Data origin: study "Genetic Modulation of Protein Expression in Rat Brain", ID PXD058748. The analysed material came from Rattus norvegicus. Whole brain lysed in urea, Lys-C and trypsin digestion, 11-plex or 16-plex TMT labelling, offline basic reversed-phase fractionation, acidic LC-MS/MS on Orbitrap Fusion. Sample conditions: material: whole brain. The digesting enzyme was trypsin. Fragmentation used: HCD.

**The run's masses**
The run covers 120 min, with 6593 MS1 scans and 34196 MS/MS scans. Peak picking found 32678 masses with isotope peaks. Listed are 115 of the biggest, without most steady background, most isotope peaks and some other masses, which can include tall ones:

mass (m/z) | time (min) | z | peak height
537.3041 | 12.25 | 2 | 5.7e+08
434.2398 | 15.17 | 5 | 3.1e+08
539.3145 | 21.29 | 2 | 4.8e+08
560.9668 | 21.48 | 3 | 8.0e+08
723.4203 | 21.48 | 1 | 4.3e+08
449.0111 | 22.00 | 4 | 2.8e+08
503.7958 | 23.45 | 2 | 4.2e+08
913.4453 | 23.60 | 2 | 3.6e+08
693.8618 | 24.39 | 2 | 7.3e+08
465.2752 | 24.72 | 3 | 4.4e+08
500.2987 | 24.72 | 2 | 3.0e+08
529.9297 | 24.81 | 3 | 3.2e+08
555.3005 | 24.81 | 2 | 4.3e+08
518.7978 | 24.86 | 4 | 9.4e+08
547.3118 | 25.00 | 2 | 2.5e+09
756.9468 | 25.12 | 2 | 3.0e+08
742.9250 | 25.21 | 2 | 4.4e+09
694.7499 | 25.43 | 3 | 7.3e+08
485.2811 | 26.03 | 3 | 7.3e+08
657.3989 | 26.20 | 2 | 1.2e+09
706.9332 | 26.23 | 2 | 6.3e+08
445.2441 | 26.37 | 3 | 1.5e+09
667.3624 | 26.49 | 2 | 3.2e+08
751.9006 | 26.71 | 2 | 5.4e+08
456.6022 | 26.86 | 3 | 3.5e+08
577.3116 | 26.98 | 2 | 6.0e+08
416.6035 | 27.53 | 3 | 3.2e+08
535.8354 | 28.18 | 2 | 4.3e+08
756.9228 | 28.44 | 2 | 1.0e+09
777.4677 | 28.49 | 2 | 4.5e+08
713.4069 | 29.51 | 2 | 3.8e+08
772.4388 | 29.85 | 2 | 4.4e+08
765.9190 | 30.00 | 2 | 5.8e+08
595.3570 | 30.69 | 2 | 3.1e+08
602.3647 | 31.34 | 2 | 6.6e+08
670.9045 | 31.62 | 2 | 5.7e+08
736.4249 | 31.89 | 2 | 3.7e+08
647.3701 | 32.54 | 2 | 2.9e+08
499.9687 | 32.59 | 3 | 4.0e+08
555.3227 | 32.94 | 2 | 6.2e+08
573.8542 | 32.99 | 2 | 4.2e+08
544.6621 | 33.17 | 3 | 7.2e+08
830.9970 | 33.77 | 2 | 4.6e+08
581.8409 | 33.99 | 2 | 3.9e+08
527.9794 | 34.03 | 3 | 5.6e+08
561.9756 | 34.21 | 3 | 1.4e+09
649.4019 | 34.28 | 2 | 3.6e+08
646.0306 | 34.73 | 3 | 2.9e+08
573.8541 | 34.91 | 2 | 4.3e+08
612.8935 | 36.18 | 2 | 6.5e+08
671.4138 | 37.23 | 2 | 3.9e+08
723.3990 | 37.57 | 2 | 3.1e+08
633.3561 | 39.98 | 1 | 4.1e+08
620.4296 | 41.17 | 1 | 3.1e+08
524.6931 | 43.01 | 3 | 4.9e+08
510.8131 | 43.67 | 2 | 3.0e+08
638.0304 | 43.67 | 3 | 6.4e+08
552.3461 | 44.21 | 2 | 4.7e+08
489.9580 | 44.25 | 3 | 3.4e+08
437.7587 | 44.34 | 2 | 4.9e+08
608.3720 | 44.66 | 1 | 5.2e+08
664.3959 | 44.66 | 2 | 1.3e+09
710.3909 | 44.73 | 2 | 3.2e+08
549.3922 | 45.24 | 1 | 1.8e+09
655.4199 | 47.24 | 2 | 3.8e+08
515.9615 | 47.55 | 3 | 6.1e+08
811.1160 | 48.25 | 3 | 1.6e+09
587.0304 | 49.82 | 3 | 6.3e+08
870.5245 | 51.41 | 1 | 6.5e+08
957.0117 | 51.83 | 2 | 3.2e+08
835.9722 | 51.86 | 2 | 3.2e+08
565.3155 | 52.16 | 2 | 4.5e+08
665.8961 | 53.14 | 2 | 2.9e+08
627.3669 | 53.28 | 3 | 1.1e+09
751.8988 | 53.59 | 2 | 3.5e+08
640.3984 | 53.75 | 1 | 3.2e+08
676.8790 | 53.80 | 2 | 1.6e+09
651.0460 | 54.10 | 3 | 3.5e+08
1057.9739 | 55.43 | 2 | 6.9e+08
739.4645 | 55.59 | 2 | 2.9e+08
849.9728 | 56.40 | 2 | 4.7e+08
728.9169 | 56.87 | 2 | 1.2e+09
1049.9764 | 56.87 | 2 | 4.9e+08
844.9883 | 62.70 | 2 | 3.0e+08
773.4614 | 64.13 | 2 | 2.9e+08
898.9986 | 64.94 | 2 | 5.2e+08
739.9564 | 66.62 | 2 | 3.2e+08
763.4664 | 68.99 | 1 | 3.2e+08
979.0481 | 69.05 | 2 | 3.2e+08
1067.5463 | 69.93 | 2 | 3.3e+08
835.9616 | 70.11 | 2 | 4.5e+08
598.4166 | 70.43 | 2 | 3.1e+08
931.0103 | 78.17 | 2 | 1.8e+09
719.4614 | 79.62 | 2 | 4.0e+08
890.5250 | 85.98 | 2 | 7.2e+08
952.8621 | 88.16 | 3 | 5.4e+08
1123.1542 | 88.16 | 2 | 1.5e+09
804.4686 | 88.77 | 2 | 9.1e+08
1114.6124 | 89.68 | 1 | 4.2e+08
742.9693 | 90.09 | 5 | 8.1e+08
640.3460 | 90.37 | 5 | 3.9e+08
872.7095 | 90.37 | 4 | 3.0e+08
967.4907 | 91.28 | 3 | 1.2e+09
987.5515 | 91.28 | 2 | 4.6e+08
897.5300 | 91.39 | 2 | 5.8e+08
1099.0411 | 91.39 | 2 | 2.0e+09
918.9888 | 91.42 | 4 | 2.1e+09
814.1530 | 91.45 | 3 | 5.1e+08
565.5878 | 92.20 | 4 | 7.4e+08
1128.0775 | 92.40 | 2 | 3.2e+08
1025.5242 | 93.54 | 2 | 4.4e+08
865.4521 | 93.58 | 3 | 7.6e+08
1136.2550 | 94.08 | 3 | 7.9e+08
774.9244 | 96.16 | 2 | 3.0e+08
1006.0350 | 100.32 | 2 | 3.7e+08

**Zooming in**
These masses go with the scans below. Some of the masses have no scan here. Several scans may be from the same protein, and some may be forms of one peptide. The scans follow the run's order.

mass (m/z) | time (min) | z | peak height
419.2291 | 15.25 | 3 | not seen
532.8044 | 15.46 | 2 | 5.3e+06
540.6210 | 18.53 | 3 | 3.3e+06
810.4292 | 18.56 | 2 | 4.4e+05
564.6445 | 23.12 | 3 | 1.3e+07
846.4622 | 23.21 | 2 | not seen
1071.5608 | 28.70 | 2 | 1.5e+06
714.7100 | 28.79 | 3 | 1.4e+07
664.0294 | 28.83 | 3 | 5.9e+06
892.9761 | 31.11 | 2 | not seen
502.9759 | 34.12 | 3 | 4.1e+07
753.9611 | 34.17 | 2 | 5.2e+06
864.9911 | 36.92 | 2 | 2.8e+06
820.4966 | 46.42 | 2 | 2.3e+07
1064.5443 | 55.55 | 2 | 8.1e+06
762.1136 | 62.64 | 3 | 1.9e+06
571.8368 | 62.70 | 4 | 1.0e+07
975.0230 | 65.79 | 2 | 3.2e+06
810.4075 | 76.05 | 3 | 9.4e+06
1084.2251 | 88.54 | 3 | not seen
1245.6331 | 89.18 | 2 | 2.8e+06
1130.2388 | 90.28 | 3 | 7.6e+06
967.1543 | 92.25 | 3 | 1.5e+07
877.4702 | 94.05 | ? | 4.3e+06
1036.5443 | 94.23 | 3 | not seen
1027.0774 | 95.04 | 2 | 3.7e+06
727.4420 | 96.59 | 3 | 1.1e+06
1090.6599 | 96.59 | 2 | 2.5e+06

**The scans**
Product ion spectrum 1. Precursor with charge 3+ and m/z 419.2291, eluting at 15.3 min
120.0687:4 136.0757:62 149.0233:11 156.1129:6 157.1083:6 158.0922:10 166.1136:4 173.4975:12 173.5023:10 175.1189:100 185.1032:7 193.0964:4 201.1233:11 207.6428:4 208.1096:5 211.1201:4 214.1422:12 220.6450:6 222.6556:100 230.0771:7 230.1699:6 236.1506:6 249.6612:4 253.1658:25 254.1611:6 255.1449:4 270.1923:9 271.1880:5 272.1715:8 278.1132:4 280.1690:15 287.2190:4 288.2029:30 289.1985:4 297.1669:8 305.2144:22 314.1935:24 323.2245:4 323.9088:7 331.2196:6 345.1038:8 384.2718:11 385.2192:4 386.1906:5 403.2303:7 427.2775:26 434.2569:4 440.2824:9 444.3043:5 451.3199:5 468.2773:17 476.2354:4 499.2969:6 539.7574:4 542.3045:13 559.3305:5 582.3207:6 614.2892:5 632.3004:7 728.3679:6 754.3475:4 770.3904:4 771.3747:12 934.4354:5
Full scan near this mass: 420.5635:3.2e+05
Interpretation: (tmtpro)-YNDDIRR 99%
Source protein: Mitochondrial fission 1 protein (Fis1, P84817)
Ions assigned: immonium Y (136.0757) | y1-H2O (157.1083) | y1-NH3 (158.0922) | y2++ (166.1136) | y1 (175.1189) | y3-NH3++ (214.1422) | y3++ (222.6556) | internal-ND (230.0771) | internal-IR (270.1923) | y4++ (280.1690) | whole tag (305.2144) | y2-NH3 (314.1935) | y2 (331.2196) | internal-NDD (345.1038) | internal-DIR (385.2192) | y6-NH3++ (386.1906) | y3-NH3 (427.2775) | a1 (440.2824) | y3 (444.3043) | b1 (468.2773) | y4-NH3 (542.3045) | y4 (559.3305) | b2 (582.3207) | y6-H2O (770.3904) | y6-NH3 (771.3747)

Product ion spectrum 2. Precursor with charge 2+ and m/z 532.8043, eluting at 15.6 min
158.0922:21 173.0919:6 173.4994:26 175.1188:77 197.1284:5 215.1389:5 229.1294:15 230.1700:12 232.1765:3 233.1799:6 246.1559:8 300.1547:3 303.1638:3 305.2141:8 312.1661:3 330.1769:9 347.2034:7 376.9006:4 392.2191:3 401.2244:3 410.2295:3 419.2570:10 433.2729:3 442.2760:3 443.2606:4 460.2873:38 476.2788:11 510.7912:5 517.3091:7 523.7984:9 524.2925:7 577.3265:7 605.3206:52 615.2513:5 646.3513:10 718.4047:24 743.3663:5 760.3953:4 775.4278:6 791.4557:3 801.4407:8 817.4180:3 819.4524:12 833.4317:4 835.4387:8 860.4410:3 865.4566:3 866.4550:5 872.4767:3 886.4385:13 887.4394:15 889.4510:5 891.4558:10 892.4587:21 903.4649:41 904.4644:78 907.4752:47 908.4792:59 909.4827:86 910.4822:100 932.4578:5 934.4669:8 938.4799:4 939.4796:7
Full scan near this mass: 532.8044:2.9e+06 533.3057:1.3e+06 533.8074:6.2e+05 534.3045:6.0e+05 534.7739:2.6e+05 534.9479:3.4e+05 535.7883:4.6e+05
Interpretation: (tmtpro)-NGELTAR 99%
Source protein: G-protein-signaling modulator 1 (Gpsm1, Q9R080) (or a close relative)
Ions assigned: y1-NH3 (158.0922) | y1 (175.1188) | y2-NH3 (229.1294) | y2 (246.1559) | internal-GEL (300.1547) | whole tag (305.2141) | y3-NH3 (330.1769) | y3 (347.2034) | b1 (419.2570) | y4-H2O (442.2760) | y4-NH3 (443.2606) | y4 (460.2873) | b2 (476.2788) | p-H2O++ (523.7984) | p-NH3++ (524.2925) | a3 (577.3265) | b3 (605.3206) | y6 (646.3513) | b4 (718.4047) | a5 (791.4557) | b5-H2O (801.4407) | b5 (819.4524) | b6-H2O (872.4767)

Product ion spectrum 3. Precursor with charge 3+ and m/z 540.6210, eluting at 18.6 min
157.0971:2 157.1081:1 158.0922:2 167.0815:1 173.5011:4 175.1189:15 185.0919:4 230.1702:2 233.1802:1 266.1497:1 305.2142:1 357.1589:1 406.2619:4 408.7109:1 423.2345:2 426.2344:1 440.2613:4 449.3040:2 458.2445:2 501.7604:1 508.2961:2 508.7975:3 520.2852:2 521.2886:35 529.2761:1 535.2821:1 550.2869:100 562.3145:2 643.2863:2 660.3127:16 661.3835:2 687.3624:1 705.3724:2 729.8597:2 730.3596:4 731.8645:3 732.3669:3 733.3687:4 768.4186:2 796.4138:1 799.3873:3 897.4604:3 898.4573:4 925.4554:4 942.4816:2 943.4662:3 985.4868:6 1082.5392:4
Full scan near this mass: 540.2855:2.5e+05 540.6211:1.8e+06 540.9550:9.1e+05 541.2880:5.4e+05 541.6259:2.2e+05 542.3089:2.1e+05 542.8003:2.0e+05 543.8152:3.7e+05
Interpretation: (tmtpro)-TDPSVRPMQER 99%
Source protein: OCIA domain-containing protein 1 (Ociad1, Q5XIG4)
Ions assigned: internal-PS-CO (157.0971) | y1-H2O (157.1081) | y1-NH3 (158.0922) | internal-PS-H2O (167.0815) | y1 (175.1189) | internal-PS (185.0919) | whole tag (305.2142) | internal-PMQ (357.1589) | b1 (406.2619) | y6++ (408.7109) | internal-PSVR (440.2613) | y7++ (458.2445) | y8++ (501.7604) | b2 (521.2886) | y9++ (550.2869) | y5-NH3 (643.2863) | y5 (660.3127) | b4-H2O (687.3624) | b4 (705.3724) | y6-NH3 (799.3873) | y7-NH3 (898.4573) | y8-NH3 (985.4868) | y9-NH3 (1082.5392)

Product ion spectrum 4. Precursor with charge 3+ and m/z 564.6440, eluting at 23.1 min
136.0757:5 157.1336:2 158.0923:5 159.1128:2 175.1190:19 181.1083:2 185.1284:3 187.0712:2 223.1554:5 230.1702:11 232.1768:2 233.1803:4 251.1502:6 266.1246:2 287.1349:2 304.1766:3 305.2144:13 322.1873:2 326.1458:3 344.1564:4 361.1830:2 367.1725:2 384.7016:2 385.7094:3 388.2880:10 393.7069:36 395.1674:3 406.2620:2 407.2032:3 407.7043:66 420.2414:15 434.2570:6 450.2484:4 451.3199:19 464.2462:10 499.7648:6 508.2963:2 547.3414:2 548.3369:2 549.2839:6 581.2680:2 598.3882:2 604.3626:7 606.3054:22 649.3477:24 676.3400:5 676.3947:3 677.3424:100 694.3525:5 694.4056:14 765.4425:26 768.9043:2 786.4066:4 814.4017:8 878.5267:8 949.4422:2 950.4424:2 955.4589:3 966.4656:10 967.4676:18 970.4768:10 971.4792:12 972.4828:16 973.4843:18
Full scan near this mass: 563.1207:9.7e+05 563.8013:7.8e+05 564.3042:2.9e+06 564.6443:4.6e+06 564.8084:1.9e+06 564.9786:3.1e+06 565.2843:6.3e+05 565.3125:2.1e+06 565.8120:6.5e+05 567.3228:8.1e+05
Interpretation: (tmtpro)-DEGAHLAENK(tmtpro) 99%
Source protein: Tetratricopeptide repeat domain 33 (Ttc33, A0ABK0LRU6)
Ions assigned: internal-LA-CO (157.1336) | internal-LA (185.1284) | internal-EG (187.0712) | internal-HL-CO (223.1554) | internal-HL (251.1502) | internal-GAH (266.1246) | whole tag (305.2144) | internal-AHL (322.1873) | internal-EGAH (395.1674) | b5++ (407.7043) | b1 (420.2414) | y1 (451.3199) | b6++ (464.2462) | b7++ (499.7648) | y6++ (508.2963) | y2-NH3 (548.3369) | b2 (549.2839) | b3 (606.3054) | a4 (649.3477) | y3-H2O (676.3947) | b4 (677.3424) | y3 (694.4056) | y4 (765.4425) | a5 (786.4066) | b5 (814.4017) | y5 (878.5267)

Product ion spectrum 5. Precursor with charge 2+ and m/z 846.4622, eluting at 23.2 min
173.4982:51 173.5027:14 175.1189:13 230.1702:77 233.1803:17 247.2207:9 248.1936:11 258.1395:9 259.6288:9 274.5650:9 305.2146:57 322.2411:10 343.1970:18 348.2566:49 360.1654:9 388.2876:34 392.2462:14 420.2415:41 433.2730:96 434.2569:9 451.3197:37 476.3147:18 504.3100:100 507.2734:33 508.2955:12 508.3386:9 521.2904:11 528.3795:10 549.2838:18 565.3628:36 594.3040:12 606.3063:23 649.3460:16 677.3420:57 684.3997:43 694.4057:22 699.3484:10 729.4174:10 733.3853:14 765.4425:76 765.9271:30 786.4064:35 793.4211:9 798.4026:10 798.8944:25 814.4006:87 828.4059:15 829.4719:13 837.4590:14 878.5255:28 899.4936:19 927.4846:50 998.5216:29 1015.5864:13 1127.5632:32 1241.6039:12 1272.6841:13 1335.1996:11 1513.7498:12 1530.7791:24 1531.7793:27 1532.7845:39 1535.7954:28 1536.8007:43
Same neutral mass as scan 4, in a different charge state and at about the same time. Recurring here: that scan's b3, b4, b5, y1, y3, y4, y5 and y6++.
Interpretation: (tmtpro)-DEGAHLAENK(tmtpro) 99%
Source protein: Tetratricopeptide repeat domain 33 (Ttc33, A0ABK0LRU6)
Ions assigned: whole tag (305.2146) | a1 (392.2462) | b1 (420.2415) | y1 (451.3197) | y6++ (508.2955) | a2 (521.2904) | b2 (549.2838) | y2 (565.3628) | b3 (606.3063) | a4 (649.3460) | b4 (677.3420) | y3 (694.4057) | y4 (765.4425) | a5 (786.4064) | b5 (814.4006) | p-H2O++ (837.4590) | y5 (878.5255) | a6 (899.4936) | b6 (927.4846) | b7 (998.5216) | y6 (1015.5864) | b8 (1127.5632) | b9 (1241.6039) | y9 (1272.6841)

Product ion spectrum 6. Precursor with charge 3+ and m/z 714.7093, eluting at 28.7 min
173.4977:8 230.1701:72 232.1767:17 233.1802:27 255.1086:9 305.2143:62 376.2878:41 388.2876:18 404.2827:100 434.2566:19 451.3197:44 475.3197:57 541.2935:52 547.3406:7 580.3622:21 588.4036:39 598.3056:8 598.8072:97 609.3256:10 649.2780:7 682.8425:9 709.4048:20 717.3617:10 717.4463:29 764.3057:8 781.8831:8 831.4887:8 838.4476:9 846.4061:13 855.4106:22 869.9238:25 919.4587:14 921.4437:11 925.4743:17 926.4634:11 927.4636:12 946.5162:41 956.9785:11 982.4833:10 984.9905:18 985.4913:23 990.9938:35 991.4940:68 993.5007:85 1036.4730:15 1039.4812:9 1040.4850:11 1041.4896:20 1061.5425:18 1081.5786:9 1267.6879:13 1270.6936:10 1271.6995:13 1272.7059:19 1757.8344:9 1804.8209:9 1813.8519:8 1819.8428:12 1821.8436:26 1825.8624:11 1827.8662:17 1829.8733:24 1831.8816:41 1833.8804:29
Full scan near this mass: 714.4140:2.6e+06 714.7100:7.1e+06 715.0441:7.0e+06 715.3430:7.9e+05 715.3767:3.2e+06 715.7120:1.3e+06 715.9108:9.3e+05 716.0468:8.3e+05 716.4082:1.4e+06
Interpretation: (tmtpro)-VALENDDRSEEEK(tmtpro) 99%
Source protein: Ataxin 2 (Atxn2, A0A8I5ZRB2)
Ions assigned: whole tag (305.2143) | a1 (376.2878) | b1 (404.2827) | y1 (451.3197) | b2 (475.3197) | y6++ (541.2935) | y2 (580.3622) | b3 (588.4036) | y7++ (598.8072) | b8++ (609.3256) | y3 (709.4048) | b10++ (717.3617) | b4 (717.4463) | b11++ (781.8831) | b5 (831.4887) | y4 (838.4476) | b12++ (846.4061) | y12++ (869.9238) | y5 (925.4743) | b6 (946.5162) | b7 (1061.5425) | y6 (1081.5786)

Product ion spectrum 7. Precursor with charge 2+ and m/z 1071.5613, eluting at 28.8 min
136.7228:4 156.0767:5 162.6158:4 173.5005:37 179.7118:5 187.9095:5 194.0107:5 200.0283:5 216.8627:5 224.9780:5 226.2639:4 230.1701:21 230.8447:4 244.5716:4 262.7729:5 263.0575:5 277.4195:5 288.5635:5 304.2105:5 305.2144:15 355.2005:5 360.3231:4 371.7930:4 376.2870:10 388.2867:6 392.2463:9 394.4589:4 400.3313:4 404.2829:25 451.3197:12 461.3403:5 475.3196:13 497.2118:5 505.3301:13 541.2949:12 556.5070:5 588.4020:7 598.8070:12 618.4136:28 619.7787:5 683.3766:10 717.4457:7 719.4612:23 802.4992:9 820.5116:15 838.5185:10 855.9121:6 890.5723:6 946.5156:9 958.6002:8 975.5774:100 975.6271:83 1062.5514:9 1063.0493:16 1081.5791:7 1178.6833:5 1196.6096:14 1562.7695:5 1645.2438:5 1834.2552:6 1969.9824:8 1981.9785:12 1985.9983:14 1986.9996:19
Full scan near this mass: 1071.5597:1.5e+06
The same neutral mass as scan 6, at another charge and at about the same time. Recurring here: that scan's b2, b3, b4, b6, y1, y6, y6++ and y7++.
Interpretation: (tmtpro)-VALENDDRSEEEK(tmtpro) 99%
Source protein: Ataxin 2 (Atxn2, A0A8I5ZRB2)
Ions assigned: whole tag (305.2144) | a1 (376.2870) | b1 (404.2829) | y1 (451.3197) | b2 (475.3196) | y6++ (541.2949) | b3 (588.4020) | y7++ (598.8070) | b4 (717.4457) | b6 (946.5156) | p-H2O++ (1062.5514) | p-NH3++ (1063.0493) | y6 (1081.5791) | y7 (1196.6096) | b11 (1562.7695)

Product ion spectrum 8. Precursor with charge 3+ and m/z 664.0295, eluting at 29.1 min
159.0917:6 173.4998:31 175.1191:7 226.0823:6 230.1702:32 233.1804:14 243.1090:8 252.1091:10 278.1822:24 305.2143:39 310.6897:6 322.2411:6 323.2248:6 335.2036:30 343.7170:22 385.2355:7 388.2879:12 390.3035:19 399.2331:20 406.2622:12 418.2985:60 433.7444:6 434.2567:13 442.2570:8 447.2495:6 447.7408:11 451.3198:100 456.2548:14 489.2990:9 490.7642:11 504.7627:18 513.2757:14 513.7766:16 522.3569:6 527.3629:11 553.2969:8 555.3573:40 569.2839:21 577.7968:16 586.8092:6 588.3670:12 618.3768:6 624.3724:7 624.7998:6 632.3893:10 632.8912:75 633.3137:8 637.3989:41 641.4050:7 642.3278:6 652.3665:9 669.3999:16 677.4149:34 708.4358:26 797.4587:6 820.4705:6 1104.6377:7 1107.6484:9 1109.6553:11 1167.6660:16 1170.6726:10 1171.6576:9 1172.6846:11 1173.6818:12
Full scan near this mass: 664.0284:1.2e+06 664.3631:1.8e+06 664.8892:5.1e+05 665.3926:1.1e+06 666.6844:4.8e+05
Interpretation: (tmtpro)-IHNQNNEQAWK(tmtpro) 99%
Source protein: Holocytochrome c-type synthase (Hccs, D3ZL85)
Ions assigned: immonium W (159.0917) | internal-NQ (243.1090) | internal-HN (252.1091) | b2++ (278.1822) | whole tag (305.2143) | y2-NH3++ (310.6897) | b3++ (335.2036) | a1 (390.3035) | b4++ (399.2331) | b1 (418.2985) | b5-H2O++ (447.2495) | b5-NH3++ (447.7408) | y1 (451.3198) | b5++ (456.2548) | b6-NH3++ (504.7627) | b6++ (513.2757) | b6++ M+1 (513.7766) | a2 (527.3629) | b2 (555.3573) | b7-NH3++ (569.2839) | b7++ (577.7968) | b8-NH3++ (633.3137) | y2 (637.3989) | a3 (641.4050) | b3 (669.3999) | y3 (708.4358) | b4 (797.4587)

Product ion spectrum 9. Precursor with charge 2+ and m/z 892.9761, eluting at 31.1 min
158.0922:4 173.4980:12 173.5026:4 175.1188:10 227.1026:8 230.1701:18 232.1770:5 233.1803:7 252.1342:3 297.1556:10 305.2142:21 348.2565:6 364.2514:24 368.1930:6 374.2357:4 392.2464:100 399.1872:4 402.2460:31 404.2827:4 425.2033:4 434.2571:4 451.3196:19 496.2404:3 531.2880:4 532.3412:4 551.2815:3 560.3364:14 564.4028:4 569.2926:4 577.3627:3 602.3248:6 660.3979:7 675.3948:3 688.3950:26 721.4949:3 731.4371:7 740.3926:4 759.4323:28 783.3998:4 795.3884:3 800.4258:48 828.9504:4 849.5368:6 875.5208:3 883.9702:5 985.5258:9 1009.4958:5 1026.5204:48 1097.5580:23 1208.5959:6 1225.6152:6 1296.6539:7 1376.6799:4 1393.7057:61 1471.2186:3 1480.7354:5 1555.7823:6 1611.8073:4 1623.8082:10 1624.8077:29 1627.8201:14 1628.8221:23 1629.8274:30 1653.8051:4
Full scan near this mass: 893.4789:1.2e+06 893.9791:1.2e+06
Interpretation: (tmtpro)-SPAQAPEPTAEGLGR 99%
Source protein: Apical junction component 1 homolog (Ajm1, D3ZTF0)
Ions assigned: y1-NH3 (158.0922) | y1 (175.1188) | internal-PE (227.1026) | internal-PAQ (297.1556) | whole tag (305.2142) | a1 (364.2514) | internal-PAQA (368.1930) | b1 (392.2464) | internal-EPTA (399.1872) | y4 (402.2460) | internal-PEPT (425.2033) | internal-PEPTA (496.2404) | y5 (531.2880) | a3 (532.3412) | b3 (560.3364) | internal-PTAEGL (569.2926) | y6 (602.3248) | a4 (660.3979) | b4 (688.3950) | a5 (731.4371) | b5 (759.4323) | y8-NH3 (783.3998) | y8 (800.4258) | p-H2O++ (883.9702) | b7 (985.5258) | y10-NH3 (1009.4958) | y10 (1026.5204) | y11 (1097.5580) | y12-NH3 (1208.5959) | y12 (1225.6152) | y13 (1296.6539) | y14-NH3 (1376.6799) | y14 (1393.7057)

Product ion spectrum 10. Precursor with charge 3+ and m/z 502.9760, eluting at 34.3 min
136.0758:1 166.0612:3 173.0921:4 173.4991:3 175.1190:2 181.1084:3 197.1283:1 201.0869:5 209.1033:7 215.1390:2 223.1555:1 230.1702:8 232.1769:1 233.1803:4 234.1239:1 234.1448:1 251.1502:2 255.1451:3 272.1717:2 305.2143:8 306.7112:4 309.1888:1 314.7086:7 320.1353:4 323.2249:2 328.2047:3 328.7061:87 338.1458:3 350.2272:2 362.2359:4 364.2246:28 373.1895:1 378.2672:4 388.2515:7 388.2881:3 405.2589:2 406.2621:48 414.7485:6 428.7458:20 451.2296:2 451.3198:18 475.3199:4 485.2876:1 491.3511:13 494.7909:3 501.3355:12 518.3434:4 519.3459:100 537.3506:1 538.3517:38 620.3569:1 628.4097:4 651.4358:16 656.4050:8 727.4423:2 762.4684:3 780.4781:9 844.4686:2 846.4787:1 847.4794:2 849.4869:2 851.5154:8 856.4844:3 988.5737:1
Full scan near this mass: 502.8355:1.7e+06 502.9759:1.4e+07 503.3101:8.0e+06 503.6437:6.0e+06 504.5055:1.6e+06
Interpretation: (tmtpro)-TIHAELSK(tmtpro) 99%
Source protein: Peptidyl-prolyl cis-trans isomerase FKBP8 (Fkbp8, Q3B7U9)
Ions assigned: internal-AE-CO (173.0921) | internal-HA-CO (181.1084) | internal-AE (201.0869) | internal-HA (209.1033) | internal-IH-CO (223.1555) | internal-IH (251.1502) | whole tag (305.2143) | internal-HAE-H2O (320.1353) | b3++ (328.7061) | internal-HAE (338.1458) | b4++ (364.2246) | a1 (378.2672) | b1 (406.2621) | b5++ (428.7458) | internal-IHAE (451.2296) | y1 (451.3198) | b6++ (485.2876) | a2 (491.3511) | y6++ (494.7909) | b2-H2O (501.3355) | b2 (519.3459) | y2 (538.3517) | a3 (628.4097) | y3 (651.4358) | b3 (656.4050) | b4 (727.4423) | y4-H2O (762.4684) | y4 (780.4781) | y5 (851.5154) | b5 (856.4844) | y6 (988.5737)

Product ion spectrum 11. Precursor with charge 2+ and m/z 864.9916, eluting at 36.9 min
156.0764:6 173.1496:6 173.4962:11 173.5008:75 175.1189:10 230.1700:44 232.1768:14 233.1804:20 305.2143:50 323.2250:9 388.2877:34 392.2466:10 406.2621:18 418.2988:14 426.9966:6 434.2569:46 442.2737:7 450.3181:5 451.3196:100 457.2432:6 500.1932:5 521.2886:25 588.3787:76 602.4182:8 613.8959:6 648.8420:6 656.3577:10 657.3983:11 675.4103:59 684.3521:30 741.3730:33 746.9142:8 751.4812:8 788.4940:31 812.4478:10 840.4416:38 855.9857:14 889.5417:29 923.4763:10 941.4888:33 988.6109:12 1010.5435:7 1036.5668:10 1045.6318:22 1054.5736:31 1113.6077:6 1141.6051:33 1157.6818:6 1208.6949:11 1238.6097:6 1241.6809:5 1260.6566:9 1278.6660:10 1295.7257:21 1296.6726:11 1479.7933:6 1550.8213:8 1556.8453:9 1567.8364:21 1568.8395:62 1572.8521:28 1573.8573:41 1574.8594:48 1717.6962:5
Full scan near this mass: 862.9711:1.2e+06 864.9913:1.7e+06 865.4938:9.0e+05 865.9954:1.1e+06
Interpretation: (tmtpro)-ESYGVTLSHK(tmtpro) 99%
Source protein: OCIA domain-containing protein 1 (Ociad1, Q5XIG4)
Ions assigned: whole tag (305.2143) | a1 (406.2621) | b1 (434.2569) | y1 (451.3196) | b2 (521.2886) | y2 (588.3787) | a3 (656.3577) | y3-H2O (657.3983) | y3 (675.4103) | b3 (684.3521) | b4 (741.3730) | y4 (788.4940) | a5 (812.4478) | b5 (840.4416) | p-H2O++ (855.9857) | y5 (889.5417) | b6-H2O (923.4763) | b6 (941.4888) | y6 (988.6109) | b7-H2O (1036.5668) | y7 (1045.6318) | b7 (1054.5736) | a8 (1113.6077) | b8 (1141.6051) | y8 (1208.6949) | b9-H2O (1260.6566) | b9 (1278.6660) | y9 (1295.7257)

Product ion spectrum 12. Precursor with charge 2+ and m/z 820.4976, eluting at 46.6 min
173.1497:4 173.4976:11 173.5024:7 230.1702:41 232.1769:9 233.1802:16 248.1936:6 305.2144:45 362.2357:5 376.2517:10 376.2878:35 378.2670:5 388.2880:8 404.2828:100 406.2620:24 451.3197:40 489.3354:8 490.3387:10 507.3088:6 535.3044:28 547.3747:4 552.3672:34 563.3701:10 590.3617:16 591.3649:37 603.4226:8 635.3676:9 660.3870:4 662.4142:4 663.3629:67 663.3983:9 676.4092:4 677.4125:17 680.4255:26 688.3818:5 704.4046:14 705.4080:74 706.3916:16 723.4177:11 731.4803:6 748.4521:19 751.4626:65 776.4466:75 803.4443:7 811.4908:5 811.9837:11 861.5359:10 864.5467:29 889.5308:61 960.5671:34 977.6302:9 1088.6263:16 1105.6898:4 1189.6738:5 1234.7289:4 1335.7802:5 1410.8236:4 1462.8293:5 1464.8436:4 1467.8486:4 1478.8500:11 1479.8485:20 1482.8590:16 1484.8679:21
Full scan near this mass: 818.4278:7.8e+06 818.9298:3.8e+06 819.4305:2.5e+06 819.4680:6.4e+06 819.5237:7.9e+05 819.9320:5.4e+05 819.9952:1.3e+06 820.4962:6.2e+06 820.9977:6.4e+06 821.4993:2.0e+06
Interpretation: (tmtpro)-TEQLIAQTK(tmtpro) 99%
Source protein: Neurolysin, mitochondrial (Nln, P42676)
Ions assigned: whole tag (305.2144) | a1 (378.2670) | b1 (406.2620) | y1 (451.3197) | a2 (507.3088) | b2 (535.3044) | y2 (552.3672) | a3 (635.3676) | y3-H2O (662.4142) | b3 (663.3629) | y3-NH3 (663.3983) | y3 (680.4255) | a4 (748.4521) | y4 (751.4626) | b4 (776.4466) | p-H2O++ (811.4908) | p-NH3++ (811.9837) | a5 (861.5359) | y5 (864.5467) | b5 (889.5308) | b6 (960.5671) | y6 (977.6302) | b7 (1088.6263) | y7 (1105.6898) | b8 (1189.6738) | y8 (1234.7289)

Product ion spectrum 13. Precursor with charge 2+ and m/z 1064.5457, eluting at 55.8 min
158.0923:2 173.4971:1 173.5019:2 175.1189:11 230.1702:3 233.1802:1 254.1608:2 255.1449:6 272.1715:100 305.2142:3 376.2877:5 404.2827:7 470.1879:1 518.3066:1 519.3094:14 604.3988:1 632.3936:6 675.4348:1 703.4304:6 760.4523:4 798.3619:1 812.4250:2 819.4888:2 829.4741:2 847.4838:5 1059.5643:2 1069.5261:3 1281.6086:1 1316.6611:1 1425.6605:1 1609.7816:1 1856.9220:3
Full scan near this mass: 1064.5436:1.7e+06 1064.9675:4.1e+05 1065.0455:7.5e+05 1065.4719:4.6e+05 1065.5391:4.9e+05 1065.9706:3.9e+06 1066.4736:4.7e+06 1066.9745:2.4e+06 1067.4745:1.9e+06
Interpretation: (tmtpro)-VDLAGSPDQEASGLPDPR 99%
Source protein: G-protein-signaling modulator 1 (Gpsm1, Q9R080)
Ions assigned: y1-NH3 (158.0923) | y1 (175.1189) | y2-H2O (254.1608) | y2-NH3 (255.1449) | y2 (272.1715) | whole tag (305.2142) | a1 (376.2877) | b1 (404.2827) | internal-PDQE (470.1879) | b2 (519.3094) | a3 (604.3988) | b3 (632.3936) | a4 (675.4348) | b4 (703.4304) | b5 (760.4523) | y8 (812.4250) | a6 (819.4888) | b6-H2O (829.4741) | b6 (847.4838) | b8 (1059.5643) | y10 (1069.5261) | y12 (1281.6086) | b10 (1316.6611) | y14 (1425.6605) | y16 (1609.7816) | b16 (1856.9220)

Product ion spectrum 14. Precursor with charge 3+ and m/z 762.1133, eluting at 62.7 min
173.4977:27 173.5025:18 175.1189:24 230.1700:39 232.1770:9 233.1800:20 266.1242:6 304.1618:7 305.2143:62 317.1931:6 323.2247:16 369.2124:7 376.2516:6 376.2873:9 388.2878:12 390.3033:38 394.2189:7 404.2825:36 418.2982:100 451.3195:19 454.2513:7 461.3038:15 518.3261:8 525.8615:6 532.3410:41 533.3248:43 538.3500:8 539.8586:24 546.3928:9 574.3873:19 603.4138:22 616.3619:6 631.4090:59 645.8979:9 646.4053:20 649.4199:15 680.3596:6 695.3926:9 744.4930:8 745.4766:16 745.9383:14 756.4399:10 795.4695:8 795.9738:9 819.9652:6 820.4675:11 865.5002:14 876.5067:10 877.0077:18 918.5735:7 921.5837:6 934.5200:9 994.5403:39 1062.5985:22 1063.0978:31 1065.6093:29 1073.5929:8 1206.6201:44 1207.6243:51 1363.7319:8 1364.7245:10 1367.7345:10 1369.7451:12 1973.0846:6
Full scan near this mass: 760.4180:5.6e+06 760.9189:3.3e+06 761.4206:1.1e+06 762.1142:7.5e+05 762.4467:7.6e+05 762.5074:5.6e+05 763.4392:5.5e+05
Interpretation: (tmtpro)-LDIK(tmtpro)PDEAVLQHAAR 99%
Source protein: Apical junction component 1 homolog (Ajm1, D3ZTF0)
Ions assigned: y1 (175.1189) | whole tag (305.2143) | y3 (317.1931) | a1 (390.3033) | b1 (418.2982) | y4 (454.2513) | b2 (533.3248) | b4++ (539.8586) | b6++ (645.8979) | b3 (646.4053) | y6 (695.3926) | b8++ (745.9383) | p-NH3+++ (756.4399) | b9++ (795.4695) | b9++ M+1 (795.9738) | y12++ (819.9652) | y12++ M+1 (820.4675) | y8 (865.5002) | y13++ (876.5067) | y13++ M+1 (877.0077) | y9 (994.5403) | y11 (1206.6201) | y11 M+1 (1207.6243)

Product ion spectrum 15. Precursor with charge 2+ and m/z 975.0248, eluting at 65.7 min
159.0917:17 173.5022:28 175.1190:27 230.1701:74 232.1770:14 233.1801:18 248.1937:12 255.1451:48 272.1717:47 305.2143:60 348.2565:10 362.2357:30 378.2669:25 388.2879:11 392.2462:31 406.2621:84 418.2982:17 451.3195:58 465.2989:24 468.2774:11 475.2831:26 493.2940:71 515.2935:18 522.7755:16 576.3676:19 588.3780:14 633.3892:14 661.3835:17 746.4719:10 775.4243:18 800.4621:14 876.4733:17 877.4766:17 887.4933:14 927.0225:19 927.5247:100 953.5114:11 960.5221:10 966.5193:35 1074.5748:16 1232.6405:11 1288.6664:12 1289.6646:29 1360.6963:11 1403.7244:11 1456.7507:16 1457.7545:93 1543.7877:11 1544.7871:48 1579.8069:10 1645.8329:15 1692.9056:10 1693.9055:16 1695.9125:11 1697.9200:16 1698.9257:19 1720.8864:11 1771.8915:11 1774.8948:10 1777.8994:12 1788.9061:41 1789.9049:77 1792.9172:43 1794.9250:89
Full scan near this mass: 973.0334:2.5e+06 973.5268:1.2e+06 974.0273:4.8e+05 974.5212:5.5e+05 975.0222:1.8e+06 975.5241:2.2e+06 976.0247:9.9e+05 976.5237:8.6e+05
Interpretation: (tmtpro)-TSPAGGTWSSVVSGVPR 99%
Source protein: Ataxin 2 (Atxn2, A0A8I5ZRB2)
Ions assigned: immonium W (159.0917) | y1 (175.1190) | y2-NH3 (255.1451) | y2 (272.1717) | whole tag (305.2143) | a1 (378.2669) | b1 (406.2621) | a2 (465.2989) | b2-H2O (475.2831) | b2 (493.2940) | y5 (515.2935) | a4 (633.3892) | b4 (661.3835) | b6 (775.4243) | y8 (800.4621) | b7 (876.4733) | b7 M+1 (877.4766) | y9 (887.4933) | p-NH3++ (966.5193) | y13 (1288.6664) | y15 (1456.7507) | y16 (1543.7877)

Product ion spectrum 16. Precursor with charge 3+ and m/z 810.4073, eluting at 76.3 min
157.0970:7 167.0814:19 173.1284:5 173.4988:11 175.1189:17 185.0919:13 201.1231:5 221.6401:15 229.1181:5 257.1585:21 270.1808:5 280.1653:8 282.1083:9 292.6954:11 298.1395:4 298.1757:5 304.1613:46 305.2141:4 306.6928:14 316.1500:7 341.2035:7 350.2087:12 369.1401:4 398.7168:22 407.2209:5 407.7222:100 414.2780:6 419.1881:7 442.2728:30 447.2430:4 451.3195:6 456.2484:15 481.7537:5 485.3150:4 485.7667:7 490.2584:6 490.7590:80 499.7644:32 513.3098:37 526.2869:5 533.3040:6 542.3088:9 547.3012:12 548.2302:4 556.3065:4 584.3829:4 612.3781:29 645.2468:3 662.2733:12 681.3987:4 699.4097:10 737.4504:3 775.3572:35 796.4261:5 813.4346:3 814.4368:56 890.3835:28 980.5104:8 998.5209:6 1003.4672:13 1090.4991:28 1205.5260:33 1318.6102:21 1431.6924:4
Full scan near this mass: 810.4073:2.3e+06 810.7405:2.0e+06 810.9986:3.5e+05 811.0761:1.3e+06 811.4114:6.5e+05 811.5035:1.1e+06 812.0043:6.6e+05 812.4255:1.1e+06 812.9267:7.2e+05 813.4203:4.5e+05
Interpretation: (tmtpro)-HAVSDPSILDSLDLNEDER 99%
Source protein: Eukaryotic translation initiation factor 2 subunit 1 (Eif2s1, P68101)
Ions assigned: internal-PS-CO (157.0970) | internal-PS-H2O (167.0814) | internal-SI-CO (173.1284) | y1 (175.1189) | internal-PS (185.0919) | internal-SI (201.1231) | b1++ (221.6401) | internal-LD (229.1181) | b2++ (257.1585) | internal-PSI-H2O (280.1653) | internal-LDS-H2O (298.1395) | internal-PSI (298.1757) | y2 (304.1613) | whole tag (305.2141) | b3++ (306.6928) | internal-LDS (316.1500) | b4-H2O++ (341.2035) | b4++ (350.2087) | b5-H2O++ (398.7168) | b5++ (407.7222) | a1 (414.2780) | y3 (419.1881) | b1 (442.2728) | b6-H2O++ (447.2430) | b6++ (456.2484) | a2 (485.3150) | b7-H2O++ (490.7590) | b7++ (499.7644) | b2 (513.3098) | internal-PSILD (526.2869) | b8-H2O++ (547.3012) | y4 (548.2302) | b8++ (556.3065) | a3 (584.3829) | b3 (612.3781) | y5-NH3 (645.2468) | y5 (662.2733) | b4-H2O (681.3987) | b4 (699.4097) | y6 (775.3572) | b5-H2O (796.4261) | b5 (814.4368) | y7 (890.3835) | b7-H2O (980.5104) | b7 (998.5209) | y8 (1003.4672) | y9 (1090.4991) | y10 (1205.5260) | y11 (1318.6102) | y12 (1431.6924)

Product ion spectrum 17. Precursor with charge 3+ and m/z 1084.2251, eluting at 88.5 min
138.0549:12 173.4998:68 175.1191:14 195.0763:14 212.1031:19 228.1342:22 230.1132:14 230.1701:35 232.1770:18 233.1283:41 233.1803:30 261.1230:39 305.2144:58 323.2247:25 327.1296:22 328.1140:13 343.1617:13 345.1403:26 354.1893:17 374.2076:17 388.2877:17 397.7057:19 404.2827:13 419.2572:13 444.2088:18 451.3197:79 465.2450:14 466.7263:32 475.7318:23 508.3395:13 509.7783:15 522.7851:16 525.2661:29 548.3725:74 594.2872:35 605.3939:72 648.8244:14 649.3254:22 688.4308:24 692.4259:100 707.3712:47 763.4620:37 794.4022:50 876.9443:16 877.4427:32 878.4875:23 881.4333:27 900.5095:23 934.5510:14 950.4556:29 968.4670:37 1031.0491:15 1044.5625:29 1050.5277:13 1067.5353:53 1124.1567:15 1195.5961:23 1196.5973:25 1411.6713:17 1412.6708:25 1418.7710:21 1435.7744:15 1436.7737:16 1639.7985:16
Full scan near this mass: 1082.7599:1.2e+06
Interpretation: (tmtpro)-C(cam)ELSSSVQTDINLPYLTM(ox)DASGPK(tmtpro) 90%
Source protein: Stress-70 protein, mitochondrial (Hspa9, P48721)
Ions assigned: internal-QT-H2O (212.1031) | internal-VQ (228.1342) | internal-QT (230.1132) | internal-PY-CO (233.1283) | internal-PY (261.1230) | whole tag (305.2144) | internal-QTD-H2O (327.1296) | internal-DIN (343.1617) | internal-QTD (345.1403) | internal-LPY (374.2076) | internal-VQTD (444.2088) | y1 (451.3197) | b1 (465.2450) | y2 (548.3725) | b2 (594.2872) | y3 (605.3939) | y4 (692.4259) | b3 (707.3712) | y5 (763.4620) | b4 (794.4022) | y6 (878.4875) | b5 (881.4333) | b6-H2O (950.4556) | b6 (968.4670) | b7 (1067.5353) | b8 (1195.5961) | b8 M+1 (1196.5973) | b10 (1411.6713) | b10 M+1 (1412.6708) | y11-CH4SO (1435.7744) | y11-CH4SO M+1 (1436.7737)

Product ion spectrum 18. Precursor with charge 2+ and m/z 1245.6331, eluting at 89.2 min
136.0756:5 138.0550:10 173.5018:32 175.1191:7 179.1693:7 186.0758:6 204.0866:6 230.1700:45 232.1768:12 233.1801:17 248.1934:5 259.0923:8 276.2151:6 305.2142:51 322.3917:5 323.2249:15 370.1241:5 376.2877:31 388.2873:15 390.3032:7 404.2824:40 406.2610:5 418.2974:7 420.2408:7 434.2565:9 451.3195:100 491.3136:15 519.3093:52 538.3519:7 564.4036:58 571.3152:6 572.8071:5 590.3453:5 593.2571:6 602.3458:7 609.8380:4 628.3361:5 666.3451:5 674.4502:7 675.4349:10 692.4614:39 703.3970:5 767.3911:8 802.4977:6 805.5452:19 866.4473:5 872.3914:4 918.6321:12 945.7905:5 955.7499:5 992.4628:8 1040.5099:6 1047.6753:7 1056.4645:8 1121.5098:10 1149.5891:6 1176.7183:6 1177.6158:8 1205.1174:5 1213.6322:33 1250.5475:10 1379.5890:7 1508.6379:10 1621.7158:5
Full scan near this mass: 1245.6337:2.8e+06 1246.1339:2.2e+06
Interpretation: (tmtpro)-VDM(ox)TC(cam)EEEEELLQLK(tmtpro) 99%
Source protein: Peptidyl-prolyl cis-trans isomerase FKBP8 (Fkbp8, Q3B7U9)
Ions assigned: internal-EE (259.0923) | whole tag (305.2142) | a1 (376.2877) | b1 (404.2824) | y1 (451.3195) | a2 (491.3136) | b2 (519.3093) | y2 (564.4036) | b3-CH4SO (602.3458) | b3 (666.3451) | y3-H2O (674.4502) | y3-NH3 (675.4349) | y3 (692.4614) | b4-CH4SO (703.3970) | b4 (767.3911) | y4 (805.5452) | y5 (918.6321) | b6-CH4SO (992.4628) | y6 (1047.6753) | b6 (1056.4645) | b7-CH4SO (1121.5098) | y7 (1176.7183) | p-CH4SO++ (1213.6322) | b8-CH4SO (1250.5475) | b9-CH4SO (1379.5890) | b10-CH4SO (1508.6379) | b11-CH4SO (1621.7158)

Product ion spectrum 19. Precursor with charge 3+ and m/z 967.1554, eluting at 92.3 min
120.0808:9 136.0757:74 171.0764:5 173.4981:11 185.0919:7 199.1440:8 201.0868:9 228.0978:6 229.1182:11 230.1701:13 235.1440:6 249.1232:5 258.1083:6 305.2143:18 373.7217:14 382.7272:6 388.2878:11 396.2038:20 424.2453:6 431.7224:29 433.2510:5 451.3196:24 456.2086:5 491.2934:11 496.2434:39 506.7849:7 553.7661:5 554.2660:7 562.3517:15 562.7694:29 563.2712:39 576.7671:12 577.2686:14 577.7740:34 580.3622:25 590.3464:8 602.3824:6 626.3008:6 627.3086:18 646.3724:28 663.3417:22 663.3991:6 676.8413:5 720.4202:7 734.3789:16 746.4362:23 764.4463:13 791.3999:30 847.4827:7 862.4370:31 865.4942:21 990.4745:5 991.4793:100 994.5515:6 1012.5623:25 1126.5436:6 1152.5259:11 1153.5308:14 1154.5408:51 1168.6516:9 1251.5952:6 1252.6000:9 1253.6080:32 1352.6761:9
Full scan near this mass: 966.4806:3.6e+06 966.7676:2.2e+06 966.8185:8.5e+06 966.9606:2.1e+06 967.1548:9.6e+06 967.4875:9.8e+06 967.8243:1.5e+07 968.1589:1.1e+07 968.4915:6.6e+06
Interpretation: (tmtpro)-WGDAGAEYVVESTGIFTTMEK(tmtpro) 99%
Source protein: glyceraldehyde-3-phosphate dehydrogenase (phosphorylating) (Gapdhl6, Q498M9)
Ions assigned: immonium F (120.0808) | immonium Y (136.0757) | internal-VV (199.1440) | internal-AE (201.0868) | internal-VE (229.1182) | internal-FT (249.1232) | internal-GAE (258.1083) | whole tag (305.2143) | y1 (451.3196) | b1 (491.2934) | y2-H2O (562.3517) | y2 (580.3622) | b3 (663.3417) | b4 (734.3789) | b5 (791.3999) | b6 (862.4370) | b7 (991.4793) | a8 (1126.5436) | b8 (1154.5408) | b9 (1253.6080) | b10 (1352.6761)

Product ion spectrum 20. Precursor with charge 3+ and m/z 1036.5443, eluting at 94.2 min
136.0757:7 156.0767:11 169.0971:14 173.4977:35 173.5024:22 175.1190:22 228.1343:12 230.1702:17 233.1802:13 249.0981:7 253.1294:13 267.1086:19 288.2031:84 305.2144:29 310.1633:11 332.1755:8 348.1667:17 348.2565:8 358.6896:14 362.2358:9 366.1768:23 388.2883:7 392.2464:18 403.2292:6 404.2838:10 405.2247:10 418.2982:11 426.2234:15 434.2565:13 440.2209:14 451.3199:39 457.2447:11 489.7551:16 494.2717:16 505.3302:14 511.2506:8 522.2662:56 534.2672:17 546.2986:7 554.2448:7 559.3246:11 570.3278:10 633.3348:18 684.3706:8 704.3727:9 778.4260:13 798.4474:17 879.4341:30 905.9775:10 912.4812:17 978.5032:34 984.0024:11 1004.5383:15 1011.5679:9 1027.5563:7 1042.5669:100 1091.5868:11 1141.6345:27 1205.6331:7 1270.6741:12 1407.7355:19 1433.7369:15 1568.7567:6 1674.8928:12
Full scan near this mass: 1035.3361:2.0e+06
Interpretation: (tmtpro)-GC(cam)PPYVINLDPAVHEVPFPANIDIR 99%
Source protein: GPN-loop GTPase (Gpn1, A0A8I6ATM7)
Ions assigned: immonium Y (136.0757) | internal-PA (169.0971) | y1 (175.1190) | internal-IN (228.1343) | internal-HE-H2O (249.0981) | internal-HE (267.1086) | y2 (288.2031) | whole tag (305.2144) | internal-VHE-H2O (348.1667) | b1 (362.2358) | internal-VHE (366.1768) | y3 (403.2292) | internal-PAVH (405.2247) | internal-PPYV (457.2447) | a2 (494.2717) | internal-PANID (511.2506) | b2 (522.2662) | internal-PAVHE (534.2672) | internal-PPYVI (570.3278) | internal-PAVHEV (633.3348) | y6-NH3 (684.3706) | y12++ (704.3727) | y7 (798.4474) | b5 (879.4341) | b6 (978.5032) | b15++ (984.0024) | y9 (1042.5669) | b7 (1091.5868) | y10 (1141.6345) | b8 (1205.6331) | y11 (1270.6741) | y12 (1407.7355) | b10 (1433.7369) | y15 (1674.8928)

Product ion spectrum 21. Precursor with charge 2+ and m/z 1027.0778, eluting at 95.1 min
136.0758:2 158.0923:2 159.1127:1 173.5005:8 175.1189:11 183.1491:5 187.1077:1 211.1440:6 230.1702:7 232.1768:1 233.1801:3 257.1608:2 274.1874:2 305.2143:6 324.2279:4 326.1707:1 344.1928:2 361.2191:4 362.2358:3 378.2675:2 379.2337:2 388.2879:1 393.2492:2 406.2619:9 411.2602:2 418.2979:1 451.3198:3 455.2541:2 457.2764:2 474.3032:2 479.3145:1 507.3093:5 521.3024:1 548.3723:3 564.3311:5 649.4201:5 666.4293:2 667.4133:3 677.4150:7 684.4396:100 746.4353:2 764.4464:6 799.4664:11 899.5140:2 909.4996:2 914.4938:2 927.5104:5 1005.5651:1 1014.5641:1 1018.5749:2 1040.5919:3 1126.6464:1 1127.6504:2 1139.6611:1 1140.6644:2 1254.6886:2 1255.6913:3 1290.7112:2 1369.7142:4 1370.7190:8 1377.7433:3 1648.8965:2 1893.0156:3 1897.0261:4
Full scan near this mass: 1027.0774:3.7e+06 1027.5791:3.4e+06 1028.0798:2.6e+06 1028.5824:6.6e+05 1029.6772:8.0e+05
Interpretation: (tmtpro)-TTGLSYLVDDPLLSVR 99%
Source protein: A-type voltage-gated potassium channel KCND3 (Kcnd3, Q62897)
Ions assigned: immonium Y (136.0758) | y1-NH3 (158.0923) | internal-SV-CO (159.1127) | y1 (175.1189) | internal-PL-CO (183.1491) | internal-SV (187.1077) | internal-PL (211.1440) | y2-NH3 (257.1608) | y2 (274.1874) | whole tag (305.2143) | internal-PLL (324.2279) | internal-DPL (326.1707) | y3-NH3 (344.1928) | y3 (361.2191) | a1 (378.2675) | b1 (406.2619) | internal-PLLS (411.2602) | y4-NH3 (457.2764) | y4 (474.3032) | a2 (479.3145) | b2 (507.3093) | b3 (564.3311) | a4 (649.4201) | y6-H2O (666.4293) | y6-NH3 (667.4133) | b4 (677.4150) | y6 (684.4396) | b5-H2O (746.4353) | b5 (764.4464) | y7 (799.4664) | a6 (899.5140) | b6-H2O (909.4996) | y8 (914.4938) | b6 (927.5104) | b7 (1040.5919) | y10 (1126.6464) | y10 M+1 (1127.6504) | b8 (1139.6611) | b8 M+1 (1140.6644) | b9 (1254.6886) | b10 (1369.7142)

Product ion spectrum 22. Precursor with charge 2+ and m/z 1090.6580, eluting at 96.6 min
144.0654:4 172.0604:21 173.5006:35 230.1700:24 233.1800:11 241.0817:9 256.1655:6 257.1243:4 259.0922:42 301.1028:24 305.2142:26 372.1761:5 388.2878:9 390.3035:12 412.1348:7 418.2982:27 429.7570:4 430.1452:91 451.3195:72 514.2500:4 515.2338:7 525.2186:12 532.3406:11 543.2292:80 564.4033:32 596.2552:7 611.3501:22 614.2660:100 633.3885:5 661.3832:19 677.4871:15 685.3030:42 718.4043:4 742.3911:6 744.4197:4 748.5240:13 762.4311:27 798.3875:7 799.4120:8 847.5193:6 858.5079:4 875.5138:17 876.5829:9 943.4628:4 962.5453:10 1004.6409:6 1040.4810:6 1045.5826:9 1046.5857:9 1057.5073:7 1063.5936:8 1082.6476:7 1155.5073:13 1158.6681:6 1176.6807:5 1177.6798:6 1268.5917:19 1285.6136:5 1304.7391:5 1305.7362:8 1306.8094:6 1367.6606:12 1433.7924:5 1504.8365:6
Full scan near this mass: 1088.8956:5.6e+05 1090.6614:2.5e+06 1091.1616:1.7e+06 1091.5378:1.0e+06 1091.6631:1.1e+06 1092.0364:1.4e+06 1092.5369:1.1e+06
Interpretation: (tmtpro)-LNETISTLQQAILK(tmtpro) 99%
Source protein: Calmodulin-regulated spectrin-associated protein 1 (Camsap1, D3Z8E6)
Ions assigned: whole tag (305.2142) | a1 (390.3035) | b1 (418.2982) | y1 (451.3195) | b2 (532.3406) | y2 (564.4033) | a3 (633.3885) | b3 (661.3832) | y3 (677.4871) | b4-H2O (744.4197) | y4 (748.5240) | b4 (762.4311) | a5 (847.5193) | b5 (875.5138) | y5 (876.5829) | b6 (962.5453) | y6 (1004.6409) | b7-H2O (1045.5826) | b7-H2O M+1 (1046.5857) | b7 (1063.5936) | b8-H2O (1158.6681) | b8 (1176.6807) | b8 M+1 (1177.6798) | b9 (1304.7391) | b9 M+1 (1305.7362)

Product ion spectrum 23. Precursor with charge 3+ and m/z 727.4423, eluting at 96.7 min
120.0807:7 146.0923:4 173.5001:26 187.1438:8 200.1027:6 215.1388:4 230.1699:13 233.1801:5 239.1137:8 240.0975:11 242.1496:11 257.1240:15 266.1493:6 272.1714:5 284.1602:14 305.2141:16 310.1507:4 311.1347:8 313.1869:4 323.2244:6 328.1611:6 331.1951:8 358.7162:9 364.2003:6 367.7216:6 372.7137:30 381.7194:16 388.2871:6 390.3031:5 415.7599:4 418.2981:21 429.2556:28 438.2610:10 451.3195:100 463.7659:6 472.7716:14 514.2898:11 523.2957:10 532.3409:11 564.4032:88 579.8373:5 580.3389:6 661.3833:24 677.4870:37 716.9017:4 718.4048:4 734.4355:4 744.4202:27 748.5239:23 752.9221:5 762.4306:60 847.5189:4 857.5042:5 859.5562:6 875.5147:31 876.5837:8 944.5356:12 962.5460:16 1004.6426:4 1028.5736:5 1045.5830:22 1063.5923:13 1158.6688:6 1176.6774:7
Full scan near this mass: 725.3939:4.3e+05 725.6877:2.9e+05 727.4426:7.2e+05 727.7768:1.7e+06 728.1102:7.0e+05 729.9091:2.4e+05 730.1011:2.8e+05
The same neutral mass as scan 22, at another charge and at about the same time. The peaks in common include that scan's b7, b8, y1, y2, y3, y4, y5 and y6.
Interpretation: (tmtpro)-LNETISTLQQAILK(tmtpro) 99%
Source protein: Calmodulin-regulated spectrin-associated protein 1 (Camsap1, D3Z8E6)
Ions assigned: internal-TI-CO (187.1438) | internal-QA (200.1027) | internal-TI (215.1388) | internal-LQ (242.1496) | internal-QQ (257.1240) | whole tag (305.2141) | internal-QAI (313.1869) | internal-QQA (328.1611) | a1 (390.3031) | b1 (418.2981) | y1 (451.3195) | b2 (532.3409) | y2 (564.4032) | b3 (661.3833) | y3 (677.4870) | a4 (734.4355) | b4-H2O (744.4202) | y4 (748.5239) | b4 (762.4306) | a5 (847.5189) | b5-H2O (857.5042) | y5-NH3 (859.5562) | b5 (875.5147) | y5 (876.5837) | b6-H2O (944.5356) | b6 (962.5460) | y6 (1004.6426) | b7-H2O (1045.5830) | b7 (1063.5923) | b8-H2O (1158.6688) | b8 (1176.6774)

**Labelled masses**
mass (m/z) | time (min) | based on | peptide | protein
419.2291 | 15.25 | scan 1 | (tmtpro)-YNDDIRR | Fis1
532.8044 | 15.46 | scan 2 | (tmtpro)-NGELTAR | Gpsm1 (or a close relative)
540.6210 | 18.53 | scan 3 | (tmtpro)-TDPSVRPMQER | Ociad1
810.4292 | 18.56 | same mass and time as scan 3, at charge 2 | (tmtpro)-TDPSVRPMQER | Ociad1
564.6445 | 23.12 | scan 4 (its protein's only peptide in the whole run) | (tmtpro)-DEGAHLAENK(tmtpro) | Ttc33 (rests on one peptide)
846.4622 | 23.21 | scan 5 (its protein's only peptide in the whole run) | (tmtpro)-DEGAHLAENK(tmtpro) | Ttc33 (rests on one peptide)
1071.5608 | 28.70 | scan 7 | (tmtpro)-VALENDDRSEEEK(tmtpro) | Atxn2
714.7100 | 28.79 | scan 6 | (tmtpro)-VALENDDRSEEEK(tmtpro) | Atxn2
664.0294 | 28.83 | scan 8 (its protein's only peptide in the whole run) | (tmtpro)-IHNQNNEQAWK(tmtpro) | Hccs (rests on one peptide)
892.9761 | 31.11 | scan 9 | (tmtpro)-SPAQAPEPTAEGLGR | Ajm1
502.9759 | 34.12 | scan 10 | (tmtpro)-TIHAELSK(tmtpro) | Fkbp8
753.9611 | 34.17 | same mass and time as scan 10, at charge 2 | (tmtpro)-TIHAELSK(tmtpro) | Fkbp8
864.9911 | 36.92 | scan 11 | (tmtpro)-ESYGVTLSHK(tmtpro) | Ociad1
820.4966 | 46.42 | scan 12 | (tmtpro)-TEQLIAQTK(tmtpro) | Nln
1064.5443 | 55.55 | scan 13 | (tmtpro)-VDLAGSPDQEASGLPDPR | Gpsm1
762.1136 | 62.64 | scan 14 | (tmtpro)-LDIK(tmtpro)PDEAVLQHAAR | Ajm1
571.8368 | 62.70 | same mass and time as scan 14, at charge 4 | (tmtpro)-LDIK(tmtpro)PDEAVLQHAAR | Ajm1
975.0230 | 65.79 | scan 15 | (tmtpro)-TSPAGGTWSSVVSGVPR | Atxn2
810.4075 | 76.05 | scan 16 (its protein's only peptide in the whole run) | (tmtpro)-HAVSDPSILDSLDLNEDER | Eif2s1 (rests on one peptide)
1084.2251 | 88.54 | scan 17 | (tmtpro)-C(cam)ELSSSVQTDINLPYLTM(ox)DASGPK(tmtpro) | Hspa9
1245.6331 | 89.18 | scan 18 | (tmtpro)-VDM(ox)TC(cam)EEEEELLQLK(tmtpro) | Fkbp8
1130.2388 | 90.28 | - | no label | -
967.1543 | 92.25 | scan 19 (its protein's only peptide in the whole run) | (tmtpro)-WGDAGAEYVVESTGIFTTMEK(tmtpro) | Gapdhl6 (rests on one peptide)
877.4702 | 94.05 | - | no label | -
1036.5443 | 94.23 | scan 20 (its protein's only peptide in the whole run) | (tmtpro)-GC(cam)PPYVINLDPAVHEVPFPANIDIR | Gpn1 (rests on one peptide)
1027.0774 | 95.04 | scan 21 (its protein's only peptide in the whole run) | (tmtpro)-TTGLSYLVDDPLLSVR | Kcnd3 (rests on one peptide)
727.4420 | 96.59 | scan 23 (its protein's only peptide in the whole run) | (tmtpro)-LNETISTLQQAILK(tmtpro) | Camsap1 (rests on one peptide)
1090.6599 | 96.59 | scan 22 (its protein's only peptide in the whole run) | (tmtpro)-LNETISTLQQAILK(tmtpro) | Camsap1 (rests on one peptide)

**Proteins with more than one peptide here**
- Scans 2 and 13: 2 peptides of G-protein-signaling modulator 1 (Gpsm1, Q9R080). These scans cover residues 363-369 and 648-665 of its 673 residues. 1 of the peptides could also come from a close relative.
- Scans 3 and 11: 2 peptides of OCIA domain-containing protein 1 (Ociad1, Q5XIG4). These scans cover residues 210-230 of its 247 residues.
- Scans 6, 7 and 15: 2 peptides of Ataxin 2 (Atxn2, A0A8I5ZRB2). These scans cover residues 559-571 and 767-783 of its 1417 residues.
- Scans 9 and 14: 2 peptides of Apical junction component 1 homolog (Ajm1, D3ZTF0). These scans cover residues 188-202 and 593-607 of its 974 residues.
- Scans 10 and 18: 2 peptides of Peptidyl-prolyl cis-trans isomerase FKBP8 (Fkbp8, Q3B7U9). These scans cover residues 248-262 and 332-339 of its 403 residues.